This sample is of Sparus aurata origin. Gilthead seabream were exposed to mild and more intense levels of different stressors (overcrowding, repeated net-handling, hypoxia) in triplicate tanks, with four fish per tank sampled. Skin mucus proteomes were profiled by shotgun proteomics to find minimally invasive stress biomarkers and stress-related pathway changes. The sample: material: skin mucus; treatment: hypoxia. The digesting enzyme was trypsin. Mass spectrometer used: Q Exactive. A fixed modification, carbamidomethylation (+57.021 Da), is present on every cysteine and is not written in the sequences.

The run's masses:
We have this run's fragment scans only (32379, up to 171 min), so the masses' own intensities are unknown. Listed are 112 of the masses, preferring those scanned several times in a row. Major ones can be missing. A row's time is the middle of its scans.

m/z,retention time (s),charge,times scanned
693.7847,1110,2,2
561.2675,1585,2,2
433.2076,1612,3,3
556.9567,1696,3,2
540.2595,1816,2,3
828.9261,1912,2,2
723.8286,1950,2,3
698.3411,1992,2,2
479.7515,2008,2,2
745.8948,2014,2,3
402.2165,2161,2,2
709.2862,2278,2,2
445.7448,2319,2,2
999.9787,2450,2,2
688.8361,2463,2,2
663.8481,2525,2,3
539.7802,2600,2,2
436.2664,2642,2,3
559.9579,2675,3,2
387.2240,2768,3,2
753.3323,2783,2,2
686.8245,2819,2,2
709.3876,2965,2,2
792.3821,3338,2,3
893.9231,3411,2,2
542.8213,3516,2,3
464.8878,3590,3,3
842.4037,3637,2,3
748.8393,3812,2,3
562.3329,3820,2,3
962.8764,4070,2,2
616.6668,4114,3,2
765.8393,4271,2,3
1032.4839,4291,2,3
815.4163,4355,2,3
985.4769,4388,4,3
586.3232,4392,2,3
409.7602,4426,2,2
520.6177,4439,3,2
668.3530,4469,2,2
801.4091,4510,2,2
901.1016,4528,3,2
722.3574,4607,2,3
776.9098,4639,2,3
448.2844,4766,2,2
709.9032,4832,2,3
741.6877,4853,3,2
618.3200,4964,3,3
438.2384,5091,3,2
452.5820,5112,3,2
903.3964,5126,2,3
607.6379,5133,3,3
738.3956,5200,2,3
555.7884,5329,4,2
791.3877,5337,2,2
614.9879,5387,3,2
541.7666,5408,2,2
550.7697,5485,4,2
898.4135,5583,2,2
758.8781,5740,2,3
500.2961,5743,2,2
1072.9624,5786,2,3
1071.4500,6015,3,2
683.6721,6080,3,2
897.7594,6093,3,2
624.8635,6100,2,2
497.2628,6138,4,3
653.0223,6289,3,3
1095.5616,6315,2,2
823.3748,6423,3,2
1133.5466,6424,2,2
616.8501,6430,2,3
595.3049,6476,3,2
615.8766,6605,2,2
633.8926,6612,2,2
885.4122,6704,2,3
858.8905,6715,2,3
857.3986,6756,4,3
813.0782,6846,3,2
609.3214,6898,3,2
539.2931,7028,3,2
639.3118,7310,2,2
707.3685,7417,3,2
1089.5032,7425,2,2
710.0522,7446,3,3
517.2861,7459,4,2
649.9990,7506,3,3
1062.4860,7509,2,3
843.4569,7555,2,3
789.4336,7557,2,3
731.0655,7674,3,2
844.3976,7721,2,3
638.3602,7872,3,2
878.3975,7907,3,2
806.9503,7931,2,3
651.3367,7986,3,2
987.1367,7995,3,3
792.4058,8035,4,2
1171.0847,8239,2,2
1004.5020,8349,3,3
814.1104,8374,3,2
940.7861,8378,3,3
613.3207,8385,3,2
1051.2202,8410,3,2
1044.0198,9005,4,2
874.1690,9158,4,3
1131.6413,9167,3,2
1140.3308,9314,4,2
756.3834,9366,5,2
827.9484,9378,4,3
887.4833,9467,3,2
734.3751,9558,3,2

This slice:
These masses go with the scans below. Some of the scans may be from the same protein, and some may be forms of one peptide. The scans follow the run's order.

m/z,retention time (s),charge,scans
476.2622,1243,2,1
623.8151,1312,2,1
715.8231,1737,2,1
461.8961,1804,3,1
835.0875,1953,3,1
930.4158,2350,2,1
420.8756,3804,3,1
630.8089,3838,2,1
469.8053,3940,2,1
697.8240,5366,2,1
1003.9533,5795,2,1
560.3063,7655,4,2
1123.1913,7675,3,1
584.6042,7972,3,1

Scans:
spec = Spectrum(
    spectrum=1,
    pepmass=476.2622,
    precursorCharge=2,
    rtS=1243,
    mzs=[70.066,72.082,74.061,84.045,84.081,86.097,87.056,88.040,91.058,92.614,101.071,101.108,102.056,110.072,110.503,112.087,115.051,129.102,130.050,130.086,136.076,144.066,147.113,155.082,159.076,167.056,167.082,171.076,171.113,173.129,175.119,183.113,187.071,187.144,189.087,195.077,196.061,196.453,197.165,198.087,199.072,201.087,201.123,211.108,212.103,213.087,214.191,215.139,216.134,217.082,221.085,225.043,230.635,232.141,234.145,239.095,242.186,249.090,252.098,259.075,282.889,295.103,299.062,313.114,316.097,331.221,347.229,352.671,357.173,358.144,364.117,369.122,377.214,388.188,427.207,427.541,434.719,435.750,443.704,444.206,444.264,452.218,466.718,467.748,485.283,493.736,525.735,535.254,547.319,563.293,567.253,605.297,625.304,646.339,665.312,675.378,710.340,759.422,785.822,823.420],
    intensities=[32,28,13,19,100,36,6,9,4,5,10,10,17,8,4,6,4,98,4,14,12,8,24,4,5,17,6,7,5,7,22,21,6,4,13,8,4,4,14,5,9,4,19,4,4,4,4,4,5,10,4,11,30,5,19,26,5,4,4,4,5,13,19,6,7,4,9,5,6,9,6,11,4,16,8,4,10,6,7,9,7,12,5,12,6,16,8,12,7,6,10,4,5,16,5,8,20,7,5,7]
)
Fragment matches: 147.113 [y1], 234.145 [y2], 347.229 [y3], 710.340 [y6], 823.420 [y7], 242.186 [b2], 605.297 [b5], 129.102 [y1-H2O], 130.086 [y1-NH3], 216.134 [y2-H2O], 646.339 [y6-CH4SO], 759.422 [y7-CH4SO], 101.108 [a1], 214.191 [a2], 444.264 [precursor-CH4SO²⁺], 467.748 [precursor-NH3²⁺], 74.061 [imm T], 84.081 [imm K-NH3], 86.097 [imm L/I], 88.040 [imm D]
Interpretation: KITM[+15.9949]DISK (0.90)
From: a variant or close relative of Galectin (LOC115597270, A0A671TPY3)

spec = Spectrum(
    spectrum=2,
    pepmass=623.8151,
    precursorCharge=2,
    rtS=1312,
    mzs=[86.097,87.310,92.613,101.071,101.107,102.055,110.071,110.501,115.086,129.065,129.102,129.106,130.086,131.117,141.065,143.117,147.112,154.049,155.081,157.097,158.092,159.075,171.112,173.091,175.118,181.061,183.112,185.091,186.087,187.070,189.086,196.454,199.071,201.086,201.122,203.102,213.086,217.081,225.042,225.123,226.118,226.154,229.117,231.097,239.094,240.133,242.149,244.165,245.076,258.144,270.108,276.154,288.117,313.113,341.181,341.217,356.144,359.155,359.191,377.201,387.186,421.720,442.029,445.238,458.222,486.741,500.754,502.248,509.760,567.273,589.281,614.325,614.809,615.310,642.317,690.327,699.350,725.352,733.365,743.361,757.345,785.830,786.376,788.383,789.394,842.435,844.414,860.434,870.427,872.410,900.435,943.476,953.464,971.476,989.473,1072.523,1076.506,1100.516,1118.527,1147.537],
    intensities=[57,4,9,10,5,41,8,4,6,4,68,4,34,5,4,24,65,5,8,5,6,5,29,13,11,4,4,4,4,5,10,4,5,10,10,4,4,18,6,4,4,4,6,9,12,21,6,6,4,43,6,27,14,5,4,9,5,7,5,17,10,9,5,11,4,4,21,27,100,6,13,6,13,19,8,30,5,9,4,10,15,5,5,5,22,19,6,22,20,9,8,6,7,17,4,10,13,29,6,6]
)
Fragment matches: 147.112 [y1], 276.154 [y2], 502.248 [y4], 589.281 [y5], 690.327 [y6], 789.394 [y7], 860.434 [y8], 989.473 [y9], 1076.506 [y10], 1147.537 [y11], 171.112 [b2], 258.144 [b3], 387.186 [b4], 458.222 [b5], 129.102 [y1-H2O], 130.086 [y1-NH3], 240.133 [b3-H2O], 143.117 [a2], 359.191 [a4], 614.809 [precursor-H2O²⁺], 270.108 [ASE-H2O internal], 288.117 [ASE internal], 356.144 [PEE internal], 359.155 [ASEA internal], 101.107 [imm K], 102.055 [imm E], 615.310 [precursor-H2O²⁺ M+1]
Interpretation: VASEAVTSPEEK (0.90)
From: Zinc finger and BTB domain containing 11 (ZBTB11, A0A671UZ43)

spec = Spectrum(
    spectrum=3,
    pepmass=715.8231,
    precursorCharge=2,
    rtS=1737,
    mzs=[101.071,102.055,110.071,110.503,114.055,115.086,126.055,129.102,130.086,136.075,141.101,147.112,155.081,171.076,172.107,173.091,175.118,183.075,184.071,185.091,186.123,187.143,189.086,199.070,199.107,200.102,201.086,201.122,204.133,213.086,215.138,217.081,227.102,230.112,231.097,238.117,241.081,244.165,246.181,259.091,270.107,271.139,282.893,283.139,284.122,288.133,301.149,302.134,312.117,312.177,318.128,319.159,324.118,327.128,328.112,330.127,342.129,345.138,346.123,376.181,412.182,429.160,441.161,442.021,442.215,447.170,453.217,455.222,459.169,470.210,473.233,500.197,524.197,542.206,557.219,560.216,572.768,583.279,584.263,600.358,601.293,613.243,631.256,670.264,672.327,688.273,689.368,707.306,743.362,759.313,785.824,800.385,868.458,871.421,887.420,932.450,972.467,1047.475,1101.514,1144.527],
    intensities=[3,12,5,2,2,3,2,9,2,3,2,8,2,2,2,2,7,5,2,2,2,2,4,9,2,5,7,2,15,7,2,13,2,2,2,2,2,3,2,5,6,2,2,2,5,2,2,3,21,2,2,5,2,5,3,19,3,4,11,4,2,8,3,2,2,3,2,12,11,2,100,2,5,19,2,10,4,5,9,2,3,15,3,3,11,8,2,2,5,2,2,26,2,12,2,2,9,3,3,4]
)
Fragment matches: 147.112 [y1], 204.133 [y2], 319.159 [y3], 376.181 [y4], 473.233 [y5], 601.293 [y6], 672.327 [y7], 743.362 [y8], 800.385 [y9], 871.421 [y10], 972.467 [y11], 1101.514 [y12], 114.055 [b1], 201.086 [b2], 330.127 [b3], 459.169 [b4], 560.216 [b5], 631.256 [b6], 688.273 [b7], 759.313 [b8], 129.102 [y1-H2O], 130.086 [y1-NH3], 186.123 [y2-H2O], 301.149 [y3-H2O], 455.222 [y5-H2O], 583.279 [y6-H2O], 584.263 [y6-NH3], 183.075 [b2-H2O], 312.117 [b3-H2O], 441.161 [b4-H2O], 542.206 [b5-H2O], 613.243 [b6-H2O], 670.264 [b7-H2O], 173.091 [a2], 302.134 [a3], 707.306 [precursor-NH3²⁺], 155.081 [PG internal], 172.107 [AQ-CO internal], 189.086 [SE-CO internal], 199.070 [SE-H2O internal], 200.102 [AQ internal], 213.086 [ET-H2O internal], 217.081 [SE internal], 230.112 [TAG internal], 231.097 [ET internal], 241.081 [EE-H2O internal], 259.091 [EE internal], 270.107 [PGD internal], 271.139 [AAQ internal], 283.139 [QPG internal], 327.128 [PGDG internal], 328.112 [SEE-H2O internal], 346.123 [SEE internal], 447.170 [SEET internal], 101.071 [imm Q], 102.055 [imm E]
Interpretation: [+42.0106]-ASEETAGAAQPGDGK (0.99)
From: Neurobeachin (LRBA, A0A671U652)

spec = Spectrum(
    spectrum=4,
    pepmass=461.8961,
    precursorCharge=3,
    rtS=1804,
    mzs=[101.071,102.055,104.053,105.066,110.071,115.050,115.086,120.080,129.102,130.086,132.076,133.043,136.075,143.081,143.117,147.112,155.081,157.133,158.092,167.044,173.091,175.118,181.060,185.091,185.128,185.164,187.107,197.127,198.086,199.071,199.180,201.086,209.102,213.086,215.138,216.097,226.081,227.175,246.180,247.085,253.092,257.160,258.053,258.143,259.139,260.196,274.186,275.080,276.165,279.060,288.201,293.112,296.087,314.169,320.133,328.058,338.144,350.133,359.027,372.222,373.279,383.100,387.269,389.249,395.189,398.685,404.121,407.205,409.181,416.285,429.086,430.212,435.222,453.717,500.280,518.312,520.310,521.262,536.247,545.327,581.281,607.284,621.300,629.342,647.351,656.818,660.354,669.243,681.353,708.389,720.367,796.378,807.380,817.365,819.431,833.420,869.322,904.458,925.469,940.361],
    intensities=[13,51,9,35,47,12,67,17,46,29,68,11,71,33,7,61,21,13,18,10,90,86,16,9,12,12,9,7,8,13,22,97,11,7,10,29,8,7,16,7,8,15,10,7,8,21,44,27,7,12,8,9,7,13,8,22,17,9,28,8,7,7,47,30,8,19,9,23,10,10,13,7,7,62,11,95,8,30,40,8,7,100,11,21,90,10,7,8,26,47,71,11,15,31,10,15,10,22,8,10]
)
Fragment matches: 147.112 [y1], 260.196 [y2], 373.279 [y3], 833.420 [y7], 904.458 [y8], 521.262 [y9²⁺], 621.300 [y11²⁺], 656.818 [y12²⁺], 143.081 [b2], 129.102 [y1-H2O], 130.086 [y1-NH3], 115.086 [a2], 102.055 [imm E], 110.071 [imm H]
Interpretation: AAAEHASEEDILK (0.90)
From: Neurobeachin (LRBA, A0A671U652)
Likely also present: NCEMIVR [z=2] - 175.118 [y1], 274.186 [y2], 275.080 [b2], 387.269 [y3], 404.121 [b3], 518.312 [y4], 647.351 [y5], 807.380 [y6]

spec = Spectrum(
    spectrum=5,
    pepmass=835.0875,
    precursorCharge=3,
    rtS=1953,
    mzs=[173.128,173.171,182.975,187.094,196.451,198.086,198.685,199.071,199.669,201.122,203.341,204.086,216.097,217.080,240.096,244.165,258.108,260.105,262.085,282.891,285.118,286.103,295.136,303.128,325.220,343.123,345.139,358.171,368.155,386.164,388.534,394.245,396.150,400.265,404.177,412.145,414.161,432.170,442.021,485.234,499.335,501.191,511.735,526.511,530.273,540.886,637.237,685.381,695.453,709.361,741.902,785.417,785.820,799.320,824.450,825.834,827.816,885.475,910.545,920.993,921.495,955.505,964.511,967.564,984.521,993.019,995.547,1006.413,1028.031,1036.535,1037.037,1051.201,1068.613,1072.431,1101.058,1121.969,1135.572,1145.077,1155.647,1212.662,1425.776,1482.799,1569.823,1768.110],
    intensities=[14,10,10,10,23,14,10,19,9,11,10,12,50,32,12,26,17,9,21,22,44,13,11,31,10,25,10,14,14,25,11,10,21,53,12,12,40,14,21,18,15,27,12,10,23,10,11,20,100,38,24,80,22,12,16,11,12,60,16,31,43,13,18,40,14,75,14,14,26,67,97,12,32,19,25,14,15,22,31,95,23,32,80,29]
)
Fragment matches: 244.165 [y2], 400.265 [y3], 499.335 [y4], 695.453 [y6], 910.545 [y8], 967.564 [y9], 1068.613 [y10], 1155.647 [y11], 1212.662 [y12], 1425.776 [y15], 1482.799 [y16], 741.902 [y16²⁺], 1569.823 [y17], 785.417 [y17²⁺], 885.475 [y19²⁺], 920.993 [y20²⁺], 964.511 [y21²⁺], 993.019 [y22²⁺], 1036.535 [y23²⁺], 1101.058 [y24²⁺], 216.097 [b3], 303.128 [b4], 432.170 [b5], 955.505 [y21-H2O²⁺], 1028.031 [y23-NH3²⁺], 1135.572 [y25-H2O²⁺], 198.086 [b3-H2O], 285.118 [b4-H2O], 414.161 [b5-H2O], 501.191 [b6-H2O], 404.177 [a5], 173.128 [TV-CO internal], 199.071 [SE-H2O internal], 201.122 [TV internal], 217.080 [SE internal], 345.139 [GASE internal], 921.495 [y20²⁺ M+1], 1037.037 [y23²⁺ M+1]
Interpretation: SGASESGSATVSGGGVGSTGSQPVVRPK (0.99)
From: (E3-independent) E2 ubiquitin-conjugating enzyme (UBE2O, A0A671TDN8)

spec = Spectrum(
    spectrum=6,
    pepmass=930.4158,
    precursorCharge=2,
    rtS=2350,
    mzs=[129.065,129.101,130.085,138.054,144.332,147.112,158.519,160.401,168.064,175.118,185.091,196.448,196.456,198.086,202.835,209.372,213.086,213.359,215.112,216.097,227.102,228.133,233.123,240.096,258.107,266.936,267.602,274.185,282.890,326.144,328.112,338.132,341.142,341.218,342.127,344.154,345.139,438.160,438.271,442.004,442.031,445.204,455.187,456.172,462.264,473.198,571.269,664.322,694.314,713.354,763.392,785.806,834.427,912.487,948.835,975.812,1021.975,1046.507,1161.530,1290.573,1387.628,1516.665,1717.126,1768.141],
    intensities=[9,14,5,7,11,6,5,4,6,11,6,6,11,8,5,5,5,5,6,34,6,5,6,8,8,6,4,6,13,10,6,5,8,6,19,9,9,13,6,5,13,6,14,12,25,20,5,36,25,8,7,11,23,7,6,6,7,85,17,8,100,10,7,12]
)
Fragment matches: 175.118 [y1], 274.185 [y2], 462.264 [y4], 664.322 [y6], 763.392 [y7], 834.427 [y8], 1046.507 [y10], 1161.530 [y11], 1290.573 [y12], 1387.628 [y13], 694.314 [y13²⁺], 1516.665 [y14], 129.065 [b2], 216.097 [b3], 344.154 [b4], 473.198 [b5], 198.086 [b3-H2O], 326.144 [b4-H2O], 455.187 [b5-H2O], 456.172 [b5-NH3], 445.204 [a5], 185.091 [DP-CO internal], 213.086 [DP internal], 227.102 [EP internal], 240.096 [QE-H2O internal], 258.107 [QE internal], 328.112 [DPD internal], 342.127 [PED internal], 345.139 [SQE internal]
Interpretation: GASQEPEDPDAVSDSTVR (0.99)
From: Protein phosphatase, Mg2+/Mn2+ dependent, 1J (ppm1j, A0A671YT47)

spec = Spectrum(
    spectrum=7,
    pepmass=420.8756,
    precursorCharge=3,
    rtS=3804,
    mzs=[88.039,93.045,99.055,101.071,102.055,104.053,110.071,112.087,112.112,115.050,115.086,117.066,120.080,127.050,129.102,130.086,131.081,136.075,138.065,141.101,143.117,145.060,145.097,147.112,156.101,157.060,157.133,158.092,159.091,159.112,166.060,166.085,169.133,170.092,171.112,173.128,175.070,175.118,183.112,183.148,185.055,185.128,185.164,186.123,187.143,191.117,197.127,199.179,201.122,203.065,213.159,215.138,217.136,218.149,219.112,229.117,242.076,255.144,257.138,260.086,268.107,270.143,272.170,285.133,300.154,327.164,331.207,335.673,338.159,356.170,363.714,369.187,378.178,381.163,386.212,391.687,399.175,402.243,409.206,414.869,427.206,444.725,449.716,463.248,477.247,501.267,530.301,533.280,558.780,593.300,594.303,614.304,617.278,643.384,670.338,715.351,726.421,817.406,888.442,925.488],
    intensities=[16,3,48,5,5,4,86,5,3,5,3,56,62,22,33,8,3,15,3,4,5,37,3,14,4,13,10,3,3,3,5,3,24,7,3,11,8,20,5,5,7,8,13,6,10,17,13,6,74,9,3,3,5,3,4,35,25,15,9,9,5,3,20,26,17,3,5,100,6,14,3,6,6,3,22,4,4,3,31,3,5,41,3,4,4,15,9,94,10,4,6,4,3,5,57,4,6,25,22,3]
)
Fragment matches: 175.118 [y1], 272.170 [y2], 386.212 [y3], 533.280 [y4], 670.338 [y5], 335.673 [y5²⁺], 817.406 [y6], 409.206 [y6²⁺], 888.442 [y7], 444.725 [y7²⁺], 501.267 [y8²⁺], 558.780 [y9²⁺], 145.060 [b2], 260.086 [b3], 158.092 [y1-NH3], 255.144 [y2-NH3], 369.187 [y3-NH3], 127.050 [b2-H2O], 242.076 [b3-H2O], 117.066 [a2], 414.869 [precursor-H2O³⁺], 157.133 [IA-CO internal], 175.070 [SD-CO internal], 185.055 [SD-H2O internal], 185.128 [IA internal], 191.117 [AF-CO internal], 201.122 [DI-CO internal], 203.065 [SD internal], 219.112 [AF internal], 229.117 [DI internal], 257.138 [FH-CO internal], 285.133 [FH internal], 300.154 [DIA internal], 356.170 [AFH internal], 399.175 [HFN internal], 88.039 [imm D], 110.071 [imm H], 112.087 [imm R-NH3], 120.080 [imm F]
Interpretation: GSDIAFHFNPR (0.99)
From: a variant or close relative of Galectin (LOC115597270, A0A671TPY3)

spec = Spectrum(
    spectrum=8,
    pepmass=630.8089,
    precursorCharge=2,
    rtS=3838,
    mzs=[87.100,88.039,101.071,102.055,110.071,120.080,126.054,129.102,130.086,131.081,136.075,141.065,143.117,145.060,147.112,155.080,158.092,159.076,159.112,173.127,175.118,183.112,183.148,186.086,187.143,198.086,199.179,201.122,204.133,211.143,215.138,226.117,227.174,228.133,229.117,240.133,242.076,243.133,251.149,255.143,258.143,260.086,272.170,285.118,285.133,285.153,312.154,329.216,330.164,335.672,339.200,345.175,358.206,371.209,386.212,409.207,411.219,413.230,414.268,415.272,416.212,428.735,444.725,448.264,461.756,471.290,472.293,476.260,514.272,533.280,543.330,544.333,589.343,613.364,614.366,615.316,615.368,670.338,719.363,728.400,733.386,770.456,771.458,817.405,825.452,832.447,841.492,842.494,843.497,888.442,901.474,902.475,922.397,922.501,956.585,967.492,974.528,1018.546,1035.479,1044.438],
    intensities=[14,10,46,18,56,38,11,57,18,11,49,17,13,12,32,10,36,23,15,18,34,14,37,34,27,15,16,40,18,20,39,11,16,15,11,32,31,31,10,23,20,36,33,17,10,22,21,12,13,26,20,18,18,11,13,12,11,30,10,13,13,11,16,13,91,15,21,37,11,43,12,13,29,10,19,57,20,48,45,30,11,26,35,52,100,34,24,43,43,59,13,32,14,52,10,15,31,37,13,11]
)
The same neutral mass as scan 7, in a different charge state. The peaks in common include scan 7's y3, y4, y5, y5²⁺, y6, y6²⁺, y7 and y7²⁺.
Fragment matches: 175.118 [y1], 272.170 [y2], 386.212 [y3], 533.280 [y4], 670.338 [y5], 335.672 [y5²⁺], 817.405 [y6], 409.207 [y6²⁺], 888.442 [y7], 444.725 [y7²⁺], 145.060 [b2], 260.086 [b3], 158.092 [y1-NH3], 255.143 [y2-NH3], 242.076 [b3-H2O], 88.039 [imm D], 110.071 [imm H], 120.080 [imm F]
Interpretation: GSDIAFHFNPR (0.99)
From: a variant or close relative of Galectin (LOC115597270, A0A671TPY3)

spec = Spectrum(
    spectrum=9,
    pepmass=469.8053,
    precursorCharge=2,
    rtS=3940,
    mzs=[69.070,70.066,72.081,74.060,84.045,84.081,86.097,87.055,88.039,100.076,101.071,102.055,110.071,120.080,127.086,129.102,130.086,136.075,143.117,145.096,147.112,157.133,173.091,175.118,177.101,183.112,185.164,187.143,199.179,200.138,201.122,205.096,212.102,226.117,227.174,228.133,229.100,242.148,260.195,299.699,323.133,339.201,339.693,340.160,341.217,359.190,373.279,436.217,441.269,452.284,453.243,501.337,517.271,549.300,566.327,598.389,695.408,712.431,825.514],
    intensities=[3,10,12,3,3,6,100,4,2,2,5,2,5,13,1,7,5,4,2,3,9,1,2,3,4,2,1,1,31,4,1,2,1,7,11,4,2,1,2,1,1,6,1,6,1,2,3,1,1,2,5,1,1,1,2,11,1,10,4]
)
Fragment matches: 147.112 [y1], 260.195 [y2], 373.279 [y3], 501.337 [y4], 598.389 [y5], 299.699 [y5²⁺], 712.431 [y6], 825.514 [y7], 227.174 [b2], 341.217 [b3], 566.327 [b5], 129.102 [y1-H2O], 130.086 [y1-NH3], 695.408 [y6-NH3], 549.300 [b5-NH3], 199.179 [a2], 200.138 [LN-CO internal], 212.102 [NP internal], 226.117 [PQ internal], 228.133 [LN internal], 242.148 [QI internal], 339.201 [PQI internal], 340.160 [NPQ internal], 452.284 [PQIL internal], 453.243 [LNPQ internal], 70.066 [imm P], 84.045 [imm Q-NH3], 84.081 [imm K-NH3], 86.097 [imm L/I], 87.055 [imm N], 101.071 [imm Q]
Interpretation: ILNPQILK (0.99)
From: Neurobeachin (LRBA, A0A671U652)

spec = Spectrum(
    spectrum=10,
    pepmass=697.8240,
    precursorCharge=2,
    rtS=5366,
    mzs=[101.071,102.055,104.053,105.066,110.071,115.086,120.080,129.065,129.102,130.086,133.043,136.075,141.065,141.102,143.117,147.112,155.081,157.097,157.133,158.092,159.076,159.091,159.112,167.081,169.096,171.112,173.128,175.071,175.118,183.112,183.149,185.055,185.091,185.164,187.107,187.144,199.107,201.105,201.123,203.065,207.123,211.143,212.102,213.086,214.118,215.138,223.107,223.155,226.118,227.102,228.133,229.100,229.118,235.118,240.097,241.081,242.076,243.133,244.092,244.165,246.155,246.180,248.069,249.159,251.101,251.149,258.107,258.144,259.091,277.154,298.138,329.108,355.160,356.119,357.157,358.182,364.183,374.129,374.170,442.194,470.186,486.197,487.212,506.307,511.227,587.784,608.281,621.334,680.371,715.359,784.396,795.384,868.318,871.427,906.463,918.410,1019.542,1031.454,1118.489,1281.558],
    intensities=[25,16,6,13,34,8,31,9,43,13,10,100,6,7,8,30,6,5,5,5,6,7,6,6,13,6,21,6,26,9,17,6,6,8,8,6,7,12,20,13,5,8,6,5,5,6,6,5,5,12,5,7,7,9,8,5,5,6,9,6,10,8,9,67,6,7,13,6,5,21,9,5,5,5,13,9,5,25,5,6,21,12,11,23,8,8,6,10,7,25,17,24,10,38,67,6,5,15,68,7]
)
Fragment matches: 175.118 [y1], 246.155 [y2], 506.307 [y4], 621.334 [y5], 784.396 [y6], 871.427 [y7], 1031.454 [y8], 1118.489 [y9], 1281.558 [y10], 277.154 [b2], 364.183 [b3], 158.092 [y1-NH3], 249.159 [a2], 120.080 [imm F], 133.043 [imm C(cam)], 136.075 [imm Y]
Interpretation: LYSCSYDFIAR (0.99)
From: Epidermal growth factor receptor kinase substrate 8-like protein 1 (LOC115571062, A0A671W3Y2)
Likely also present: DSGNIPEAIASYR [z=2] - 203.065 [b2], 374.129 [b4], 487.212 [b5], 680.371 [y6], 906.463 [y8], 1019.542 [y9]

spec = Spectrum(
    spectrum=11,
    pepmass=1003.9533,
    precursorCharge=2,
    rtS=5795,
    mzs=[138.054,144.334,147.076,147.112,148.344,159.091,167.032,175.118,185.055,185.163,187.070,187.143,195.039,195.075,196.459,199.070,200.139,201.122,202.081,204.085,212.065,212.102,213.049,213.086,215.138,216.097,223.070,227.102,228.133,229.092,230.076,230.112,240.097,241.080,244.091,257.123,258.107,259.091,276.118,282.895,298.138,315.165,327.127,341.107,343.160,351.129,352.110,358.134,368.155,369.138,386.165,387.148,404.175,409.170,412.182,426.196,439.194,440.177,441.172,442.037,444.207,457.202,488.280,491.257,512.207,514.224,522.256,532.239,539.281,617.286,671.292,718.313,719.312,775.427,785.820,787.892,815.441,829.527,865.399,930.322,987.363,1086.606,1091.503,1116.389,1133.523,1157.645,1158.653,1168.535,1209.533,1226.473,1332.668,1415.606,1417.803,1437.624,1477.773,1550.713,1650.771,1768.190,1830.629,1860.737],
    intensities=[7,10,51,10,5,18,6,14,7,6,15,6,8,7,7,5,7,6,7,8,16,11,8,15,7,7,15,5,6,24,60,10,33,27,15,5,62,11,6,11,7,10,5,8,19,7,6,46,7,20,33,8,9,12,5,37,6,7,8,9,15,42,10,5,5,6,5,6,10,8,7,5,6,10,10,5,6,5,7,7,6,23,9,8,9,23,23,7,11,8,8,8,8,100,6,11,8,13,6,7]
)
Fragment matches: 175.118 [y1], 617.286 [y5], 865.399 [y7], 1209.533 [y10], 1437.624 [y12], 719.312 [y12²⁺], 1550.713 [y13], 229.092 [b2], 358.134 [b3], 457.202 [b4], 212.065 [b2-NH3], 341.107 [b3-NH3], 439.194 [b4-H2O], 440.177 [b4-NH3], 343.160 [NEV internal]
Interpretation: NNEVIPMTNEFTPESER (0.90)
From: Protein phosphatase, Mg2+/Mn2+ dependent, 1J (ppm1j, A0A671YT47)

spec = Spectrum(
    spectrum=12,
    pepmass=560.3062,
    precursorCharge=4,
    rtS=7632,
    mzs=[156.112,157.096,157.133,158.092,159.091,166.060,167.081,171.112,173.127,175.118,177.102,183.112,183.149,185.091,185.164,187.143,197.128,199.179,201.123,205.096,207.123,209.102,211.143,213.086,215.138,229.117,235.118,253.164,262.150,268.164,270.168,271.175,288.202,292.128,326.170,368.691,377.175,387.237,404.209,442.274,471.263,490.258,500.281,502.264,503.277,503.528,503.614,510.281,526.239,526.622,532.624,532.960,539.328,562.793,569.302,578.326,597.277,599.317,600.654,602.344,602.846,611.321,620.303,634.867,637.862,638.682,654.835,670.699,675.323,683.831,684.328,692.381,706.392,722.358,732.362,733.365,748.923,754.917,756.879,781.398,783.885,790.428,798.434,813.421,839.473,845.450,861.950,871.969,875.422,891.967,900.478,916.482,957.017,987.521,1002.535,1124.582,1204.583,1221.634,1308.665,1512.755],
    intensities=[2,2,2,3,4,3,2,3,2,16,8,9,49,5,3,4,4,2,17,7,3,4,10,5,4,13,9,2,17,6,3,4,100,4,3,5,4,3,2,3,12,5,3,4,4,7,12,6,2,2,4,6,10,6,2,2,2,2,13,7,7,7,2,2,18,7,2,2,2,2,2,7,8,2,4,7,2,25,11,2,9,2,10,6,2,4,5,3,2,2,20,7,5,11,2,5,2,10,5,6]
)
Fragment matches: 175.118 [y1], 288.202 [y2], 500.281 [y4], 510.281 [y8²⁺], 602.344 [y10²⁺], 637.862 [y11²⁺], 706.392 [y12²⁺], 471.263 [y12³⁺], 754.917 [y13²⁺], 503.614 [y13³⁺], 798.434 [y14²⁺], 532.624 [y14³⁺], 871.969 [y15²⁺], 900.478 [y16²⁺], 600.654 [y16³⁺], 957.017 [y17²⁺], 670.699 [y18³⁺], 503.277 [y18⁴⁺], 229.117 [b2], 326.170 [b3], 158.092 [y1-NH3], 271.175 [y2-NH3], 839.473 [y7-NH3], 1002.535 [y8-NH3], 891.967 [y16-NH3²⁺], 201.123 [a2], 157.096 [SP-CO internal], 167.081 [SP-H2O internal], 171.112 [IG internal], 177.102 [GF-CO internal], 183.149 [PI-CO internal], 185.091 [SP internal], 205.096 [GF internal], 207.123 [PH-CO internal], 209.102 [HA internal], 211.143 [PI internal], 213.086 [DP internal], 235.118 [PH internal], 268.164 [PIG internal], 292.128 [GFS internal], 502.264 [PIGFS internal], 599.317 [PIGFSP internal], 503.528 [y18⁴⁺ M+1], 532.960 [y14³⁺ M+1], 602.846 [y10²⁺ M+1]
Interpretation: IDPIGFSPHAAIYSIRPDIR (0.99)
From: Adducin 3 (gamma) a (ADD3, A0A671W637)

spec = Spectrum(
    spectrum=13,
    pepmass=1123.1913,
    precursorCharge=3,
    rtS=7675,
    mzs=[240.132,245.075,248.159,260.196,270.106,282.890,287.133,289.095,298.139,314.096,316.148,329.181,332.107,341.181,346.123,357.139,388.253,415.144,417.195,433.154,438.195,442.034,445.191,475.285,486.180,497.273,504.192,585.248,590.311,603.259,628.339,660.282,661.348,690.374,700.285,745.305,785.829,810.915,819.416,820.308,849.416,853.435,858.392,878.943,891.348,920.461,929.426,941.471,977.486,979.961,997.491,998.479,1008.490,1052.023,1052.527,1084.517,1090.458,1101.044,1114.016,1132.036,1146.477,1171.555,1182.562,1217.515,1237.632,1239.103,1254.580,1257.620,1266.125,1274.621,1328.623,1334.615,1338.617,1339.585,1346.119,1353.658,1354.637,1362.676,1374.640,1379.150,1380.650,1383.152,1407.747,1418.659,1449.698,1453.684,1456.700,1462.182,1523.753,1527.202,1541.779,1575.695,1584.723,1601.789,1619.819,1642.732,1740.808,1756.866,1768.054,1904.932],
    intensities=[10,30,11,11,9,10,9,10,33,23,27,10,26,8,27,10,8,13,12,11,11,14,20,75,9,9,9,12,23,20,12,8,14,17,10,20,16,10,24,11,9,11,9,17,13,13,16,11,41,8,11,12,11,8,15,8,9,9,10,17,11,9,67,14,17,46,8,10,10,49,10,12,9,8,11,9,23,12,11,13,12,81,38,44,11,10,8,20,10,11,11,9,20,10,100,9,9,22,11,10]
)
Fragment matches: 260.196 [y2], 388.253 [y3], 475.285 [y4], 590.311 [y5], 661.348 [y6], 819.416 [y8], 920.461 [y9], 977.486 [y10], 1237.632 [y12], 1407.747 [y14], 1619.819 [y16], 1756.866 [y17], 878.943 [y17²⁺], 1052.023 [y20²⁺], 1132.036 [y21²⁺], 1182.562 [y22²⁺], 1239.103 [y23²⁺], 1274.621 [y24²⁺], 1354.637 [y25²⁺], 1383.152 [y26²⁺], 1418.659 [y27²⁺], 1462.182 [y28²⁺], 316.148 [b3], 445.191 [b4], 603.259 [b6], 660.282 [b7], 820.308 [b8], 891.348 [b9], 1346.119 [y25-NH3²⁺], 1374.640 [y26-NH3²⁺], 1575.695 [y30-NH3²⁺], 298.139 [b3-H2O], 585.248 [b6-H2O], 417.195 [a4], 245.075 [DE internal], 270.106 [PDG internal], 289.095 [AGC internal], 314.096 [DES-H2O internal], 329.181 [SQI internal], 332.107 [DES internal], 346.123 [TDE internal], 433.154 [TDES internal], 1052.527 [y20²⁺ M+1]
Interpretation: VTDESAGCALTCAQFHPDGLIFGTGTADSQIK (0.99)
From: Pre-mRNA-processing factor 19 (PRPF19, A0A671WYI7)

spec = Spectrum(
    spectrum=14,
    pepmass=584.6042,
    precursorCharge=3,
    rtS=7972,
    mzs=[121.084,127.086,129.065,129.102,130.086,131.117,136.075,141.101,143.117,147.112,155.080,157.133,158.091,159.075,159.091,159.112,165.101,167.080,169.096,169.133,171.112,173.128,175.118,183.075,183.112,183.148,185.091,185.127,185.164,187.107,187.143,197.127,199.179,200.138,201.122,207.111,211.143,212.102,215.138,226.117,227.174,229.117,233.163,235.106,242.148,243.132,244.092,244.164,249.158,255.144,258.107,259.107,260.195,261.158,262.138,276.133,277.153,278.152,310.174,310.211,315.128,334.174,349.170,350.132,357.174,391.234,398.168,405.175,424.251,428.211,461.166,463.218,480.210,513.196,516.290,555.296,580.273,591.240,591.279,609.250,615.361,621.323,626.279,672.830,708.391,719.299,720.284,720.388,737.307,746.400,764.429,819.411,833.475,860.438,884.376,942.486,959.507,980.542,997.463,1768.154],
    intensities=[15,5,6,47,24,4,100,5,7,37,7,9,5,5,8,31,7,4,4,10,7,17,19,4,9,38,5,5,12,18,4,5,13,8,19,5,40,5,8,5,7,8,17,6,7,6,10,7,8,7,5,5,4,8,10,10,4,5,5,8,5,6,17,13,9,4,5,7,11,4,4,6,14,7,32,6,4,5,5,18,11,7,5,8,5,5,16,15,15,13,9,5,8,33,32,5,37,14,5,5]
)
Fragment matches: none
Interpretation: no peptide assigned

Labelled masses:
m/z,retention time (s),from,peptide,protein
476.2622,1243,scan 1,KITM[+15.9949]DISK,a variant or close relative of Galectin (A0A671TPY3)
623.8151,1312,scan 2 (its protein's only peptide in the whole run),VASEAVTSPEEK,ZBTB11 (rests on one peptide)
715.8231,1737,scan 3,[+42.0106]-ASEETAGAAQPGDGK,LRBA
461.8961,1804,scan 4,AAAEHASEEDILK,LRBA
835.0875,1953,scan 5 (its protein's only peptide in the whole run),SGASESGSATVSGGGVGSTGSQPVVRPK,UBE2O (rests on one peptide)
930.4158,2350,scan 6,GASQEPEDPDAVSDSTVR,ppm1j
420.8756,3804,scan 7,GSDIAFHFNPR,a variant or close relative of Galectin (A0A671TPY3)
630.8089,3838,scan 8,GSDIAFHFNPR,a variant or close relative of Galectin (A0A671TPY3)
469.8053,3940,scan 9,ILNPQILK,LRBA
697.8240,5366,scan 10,LYSCSYDFIAR,Epidermal growth factor receptor kinase substrate 8-like protein 1 (A0A671W3Y2)
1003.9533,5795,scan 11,NNEVIPMTNEFTPESER,ppm1j
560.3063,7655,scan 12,IDPIGFSPHAAIYSIRPDIR,ADD3
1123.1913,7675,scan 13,VTDESAGCALTCAQFHPDGLIFGTGTADSQIK,PRPF19
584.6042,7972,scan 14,unknown,-

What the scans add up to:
- Scans 1, 7 and 8: 2 peptides of Galectin (LOC115597270, A0A671TPY3) or of its close relatives.
- Scans 3, 4 and 9: 3 peptides of Neurobeachin (LRBA, A0A671U652). These scans cover residues 9-23, 810-817 and 2014-2026 of its 2863 residues.
- Scans 6 and 11: 2 peptides of Protein phosphatase, Mg2+/Mn2+ dependent, 1J (ppm1j, A0A671YT47). These scans cover residues 203-220 and 288-304 of its 506 residues.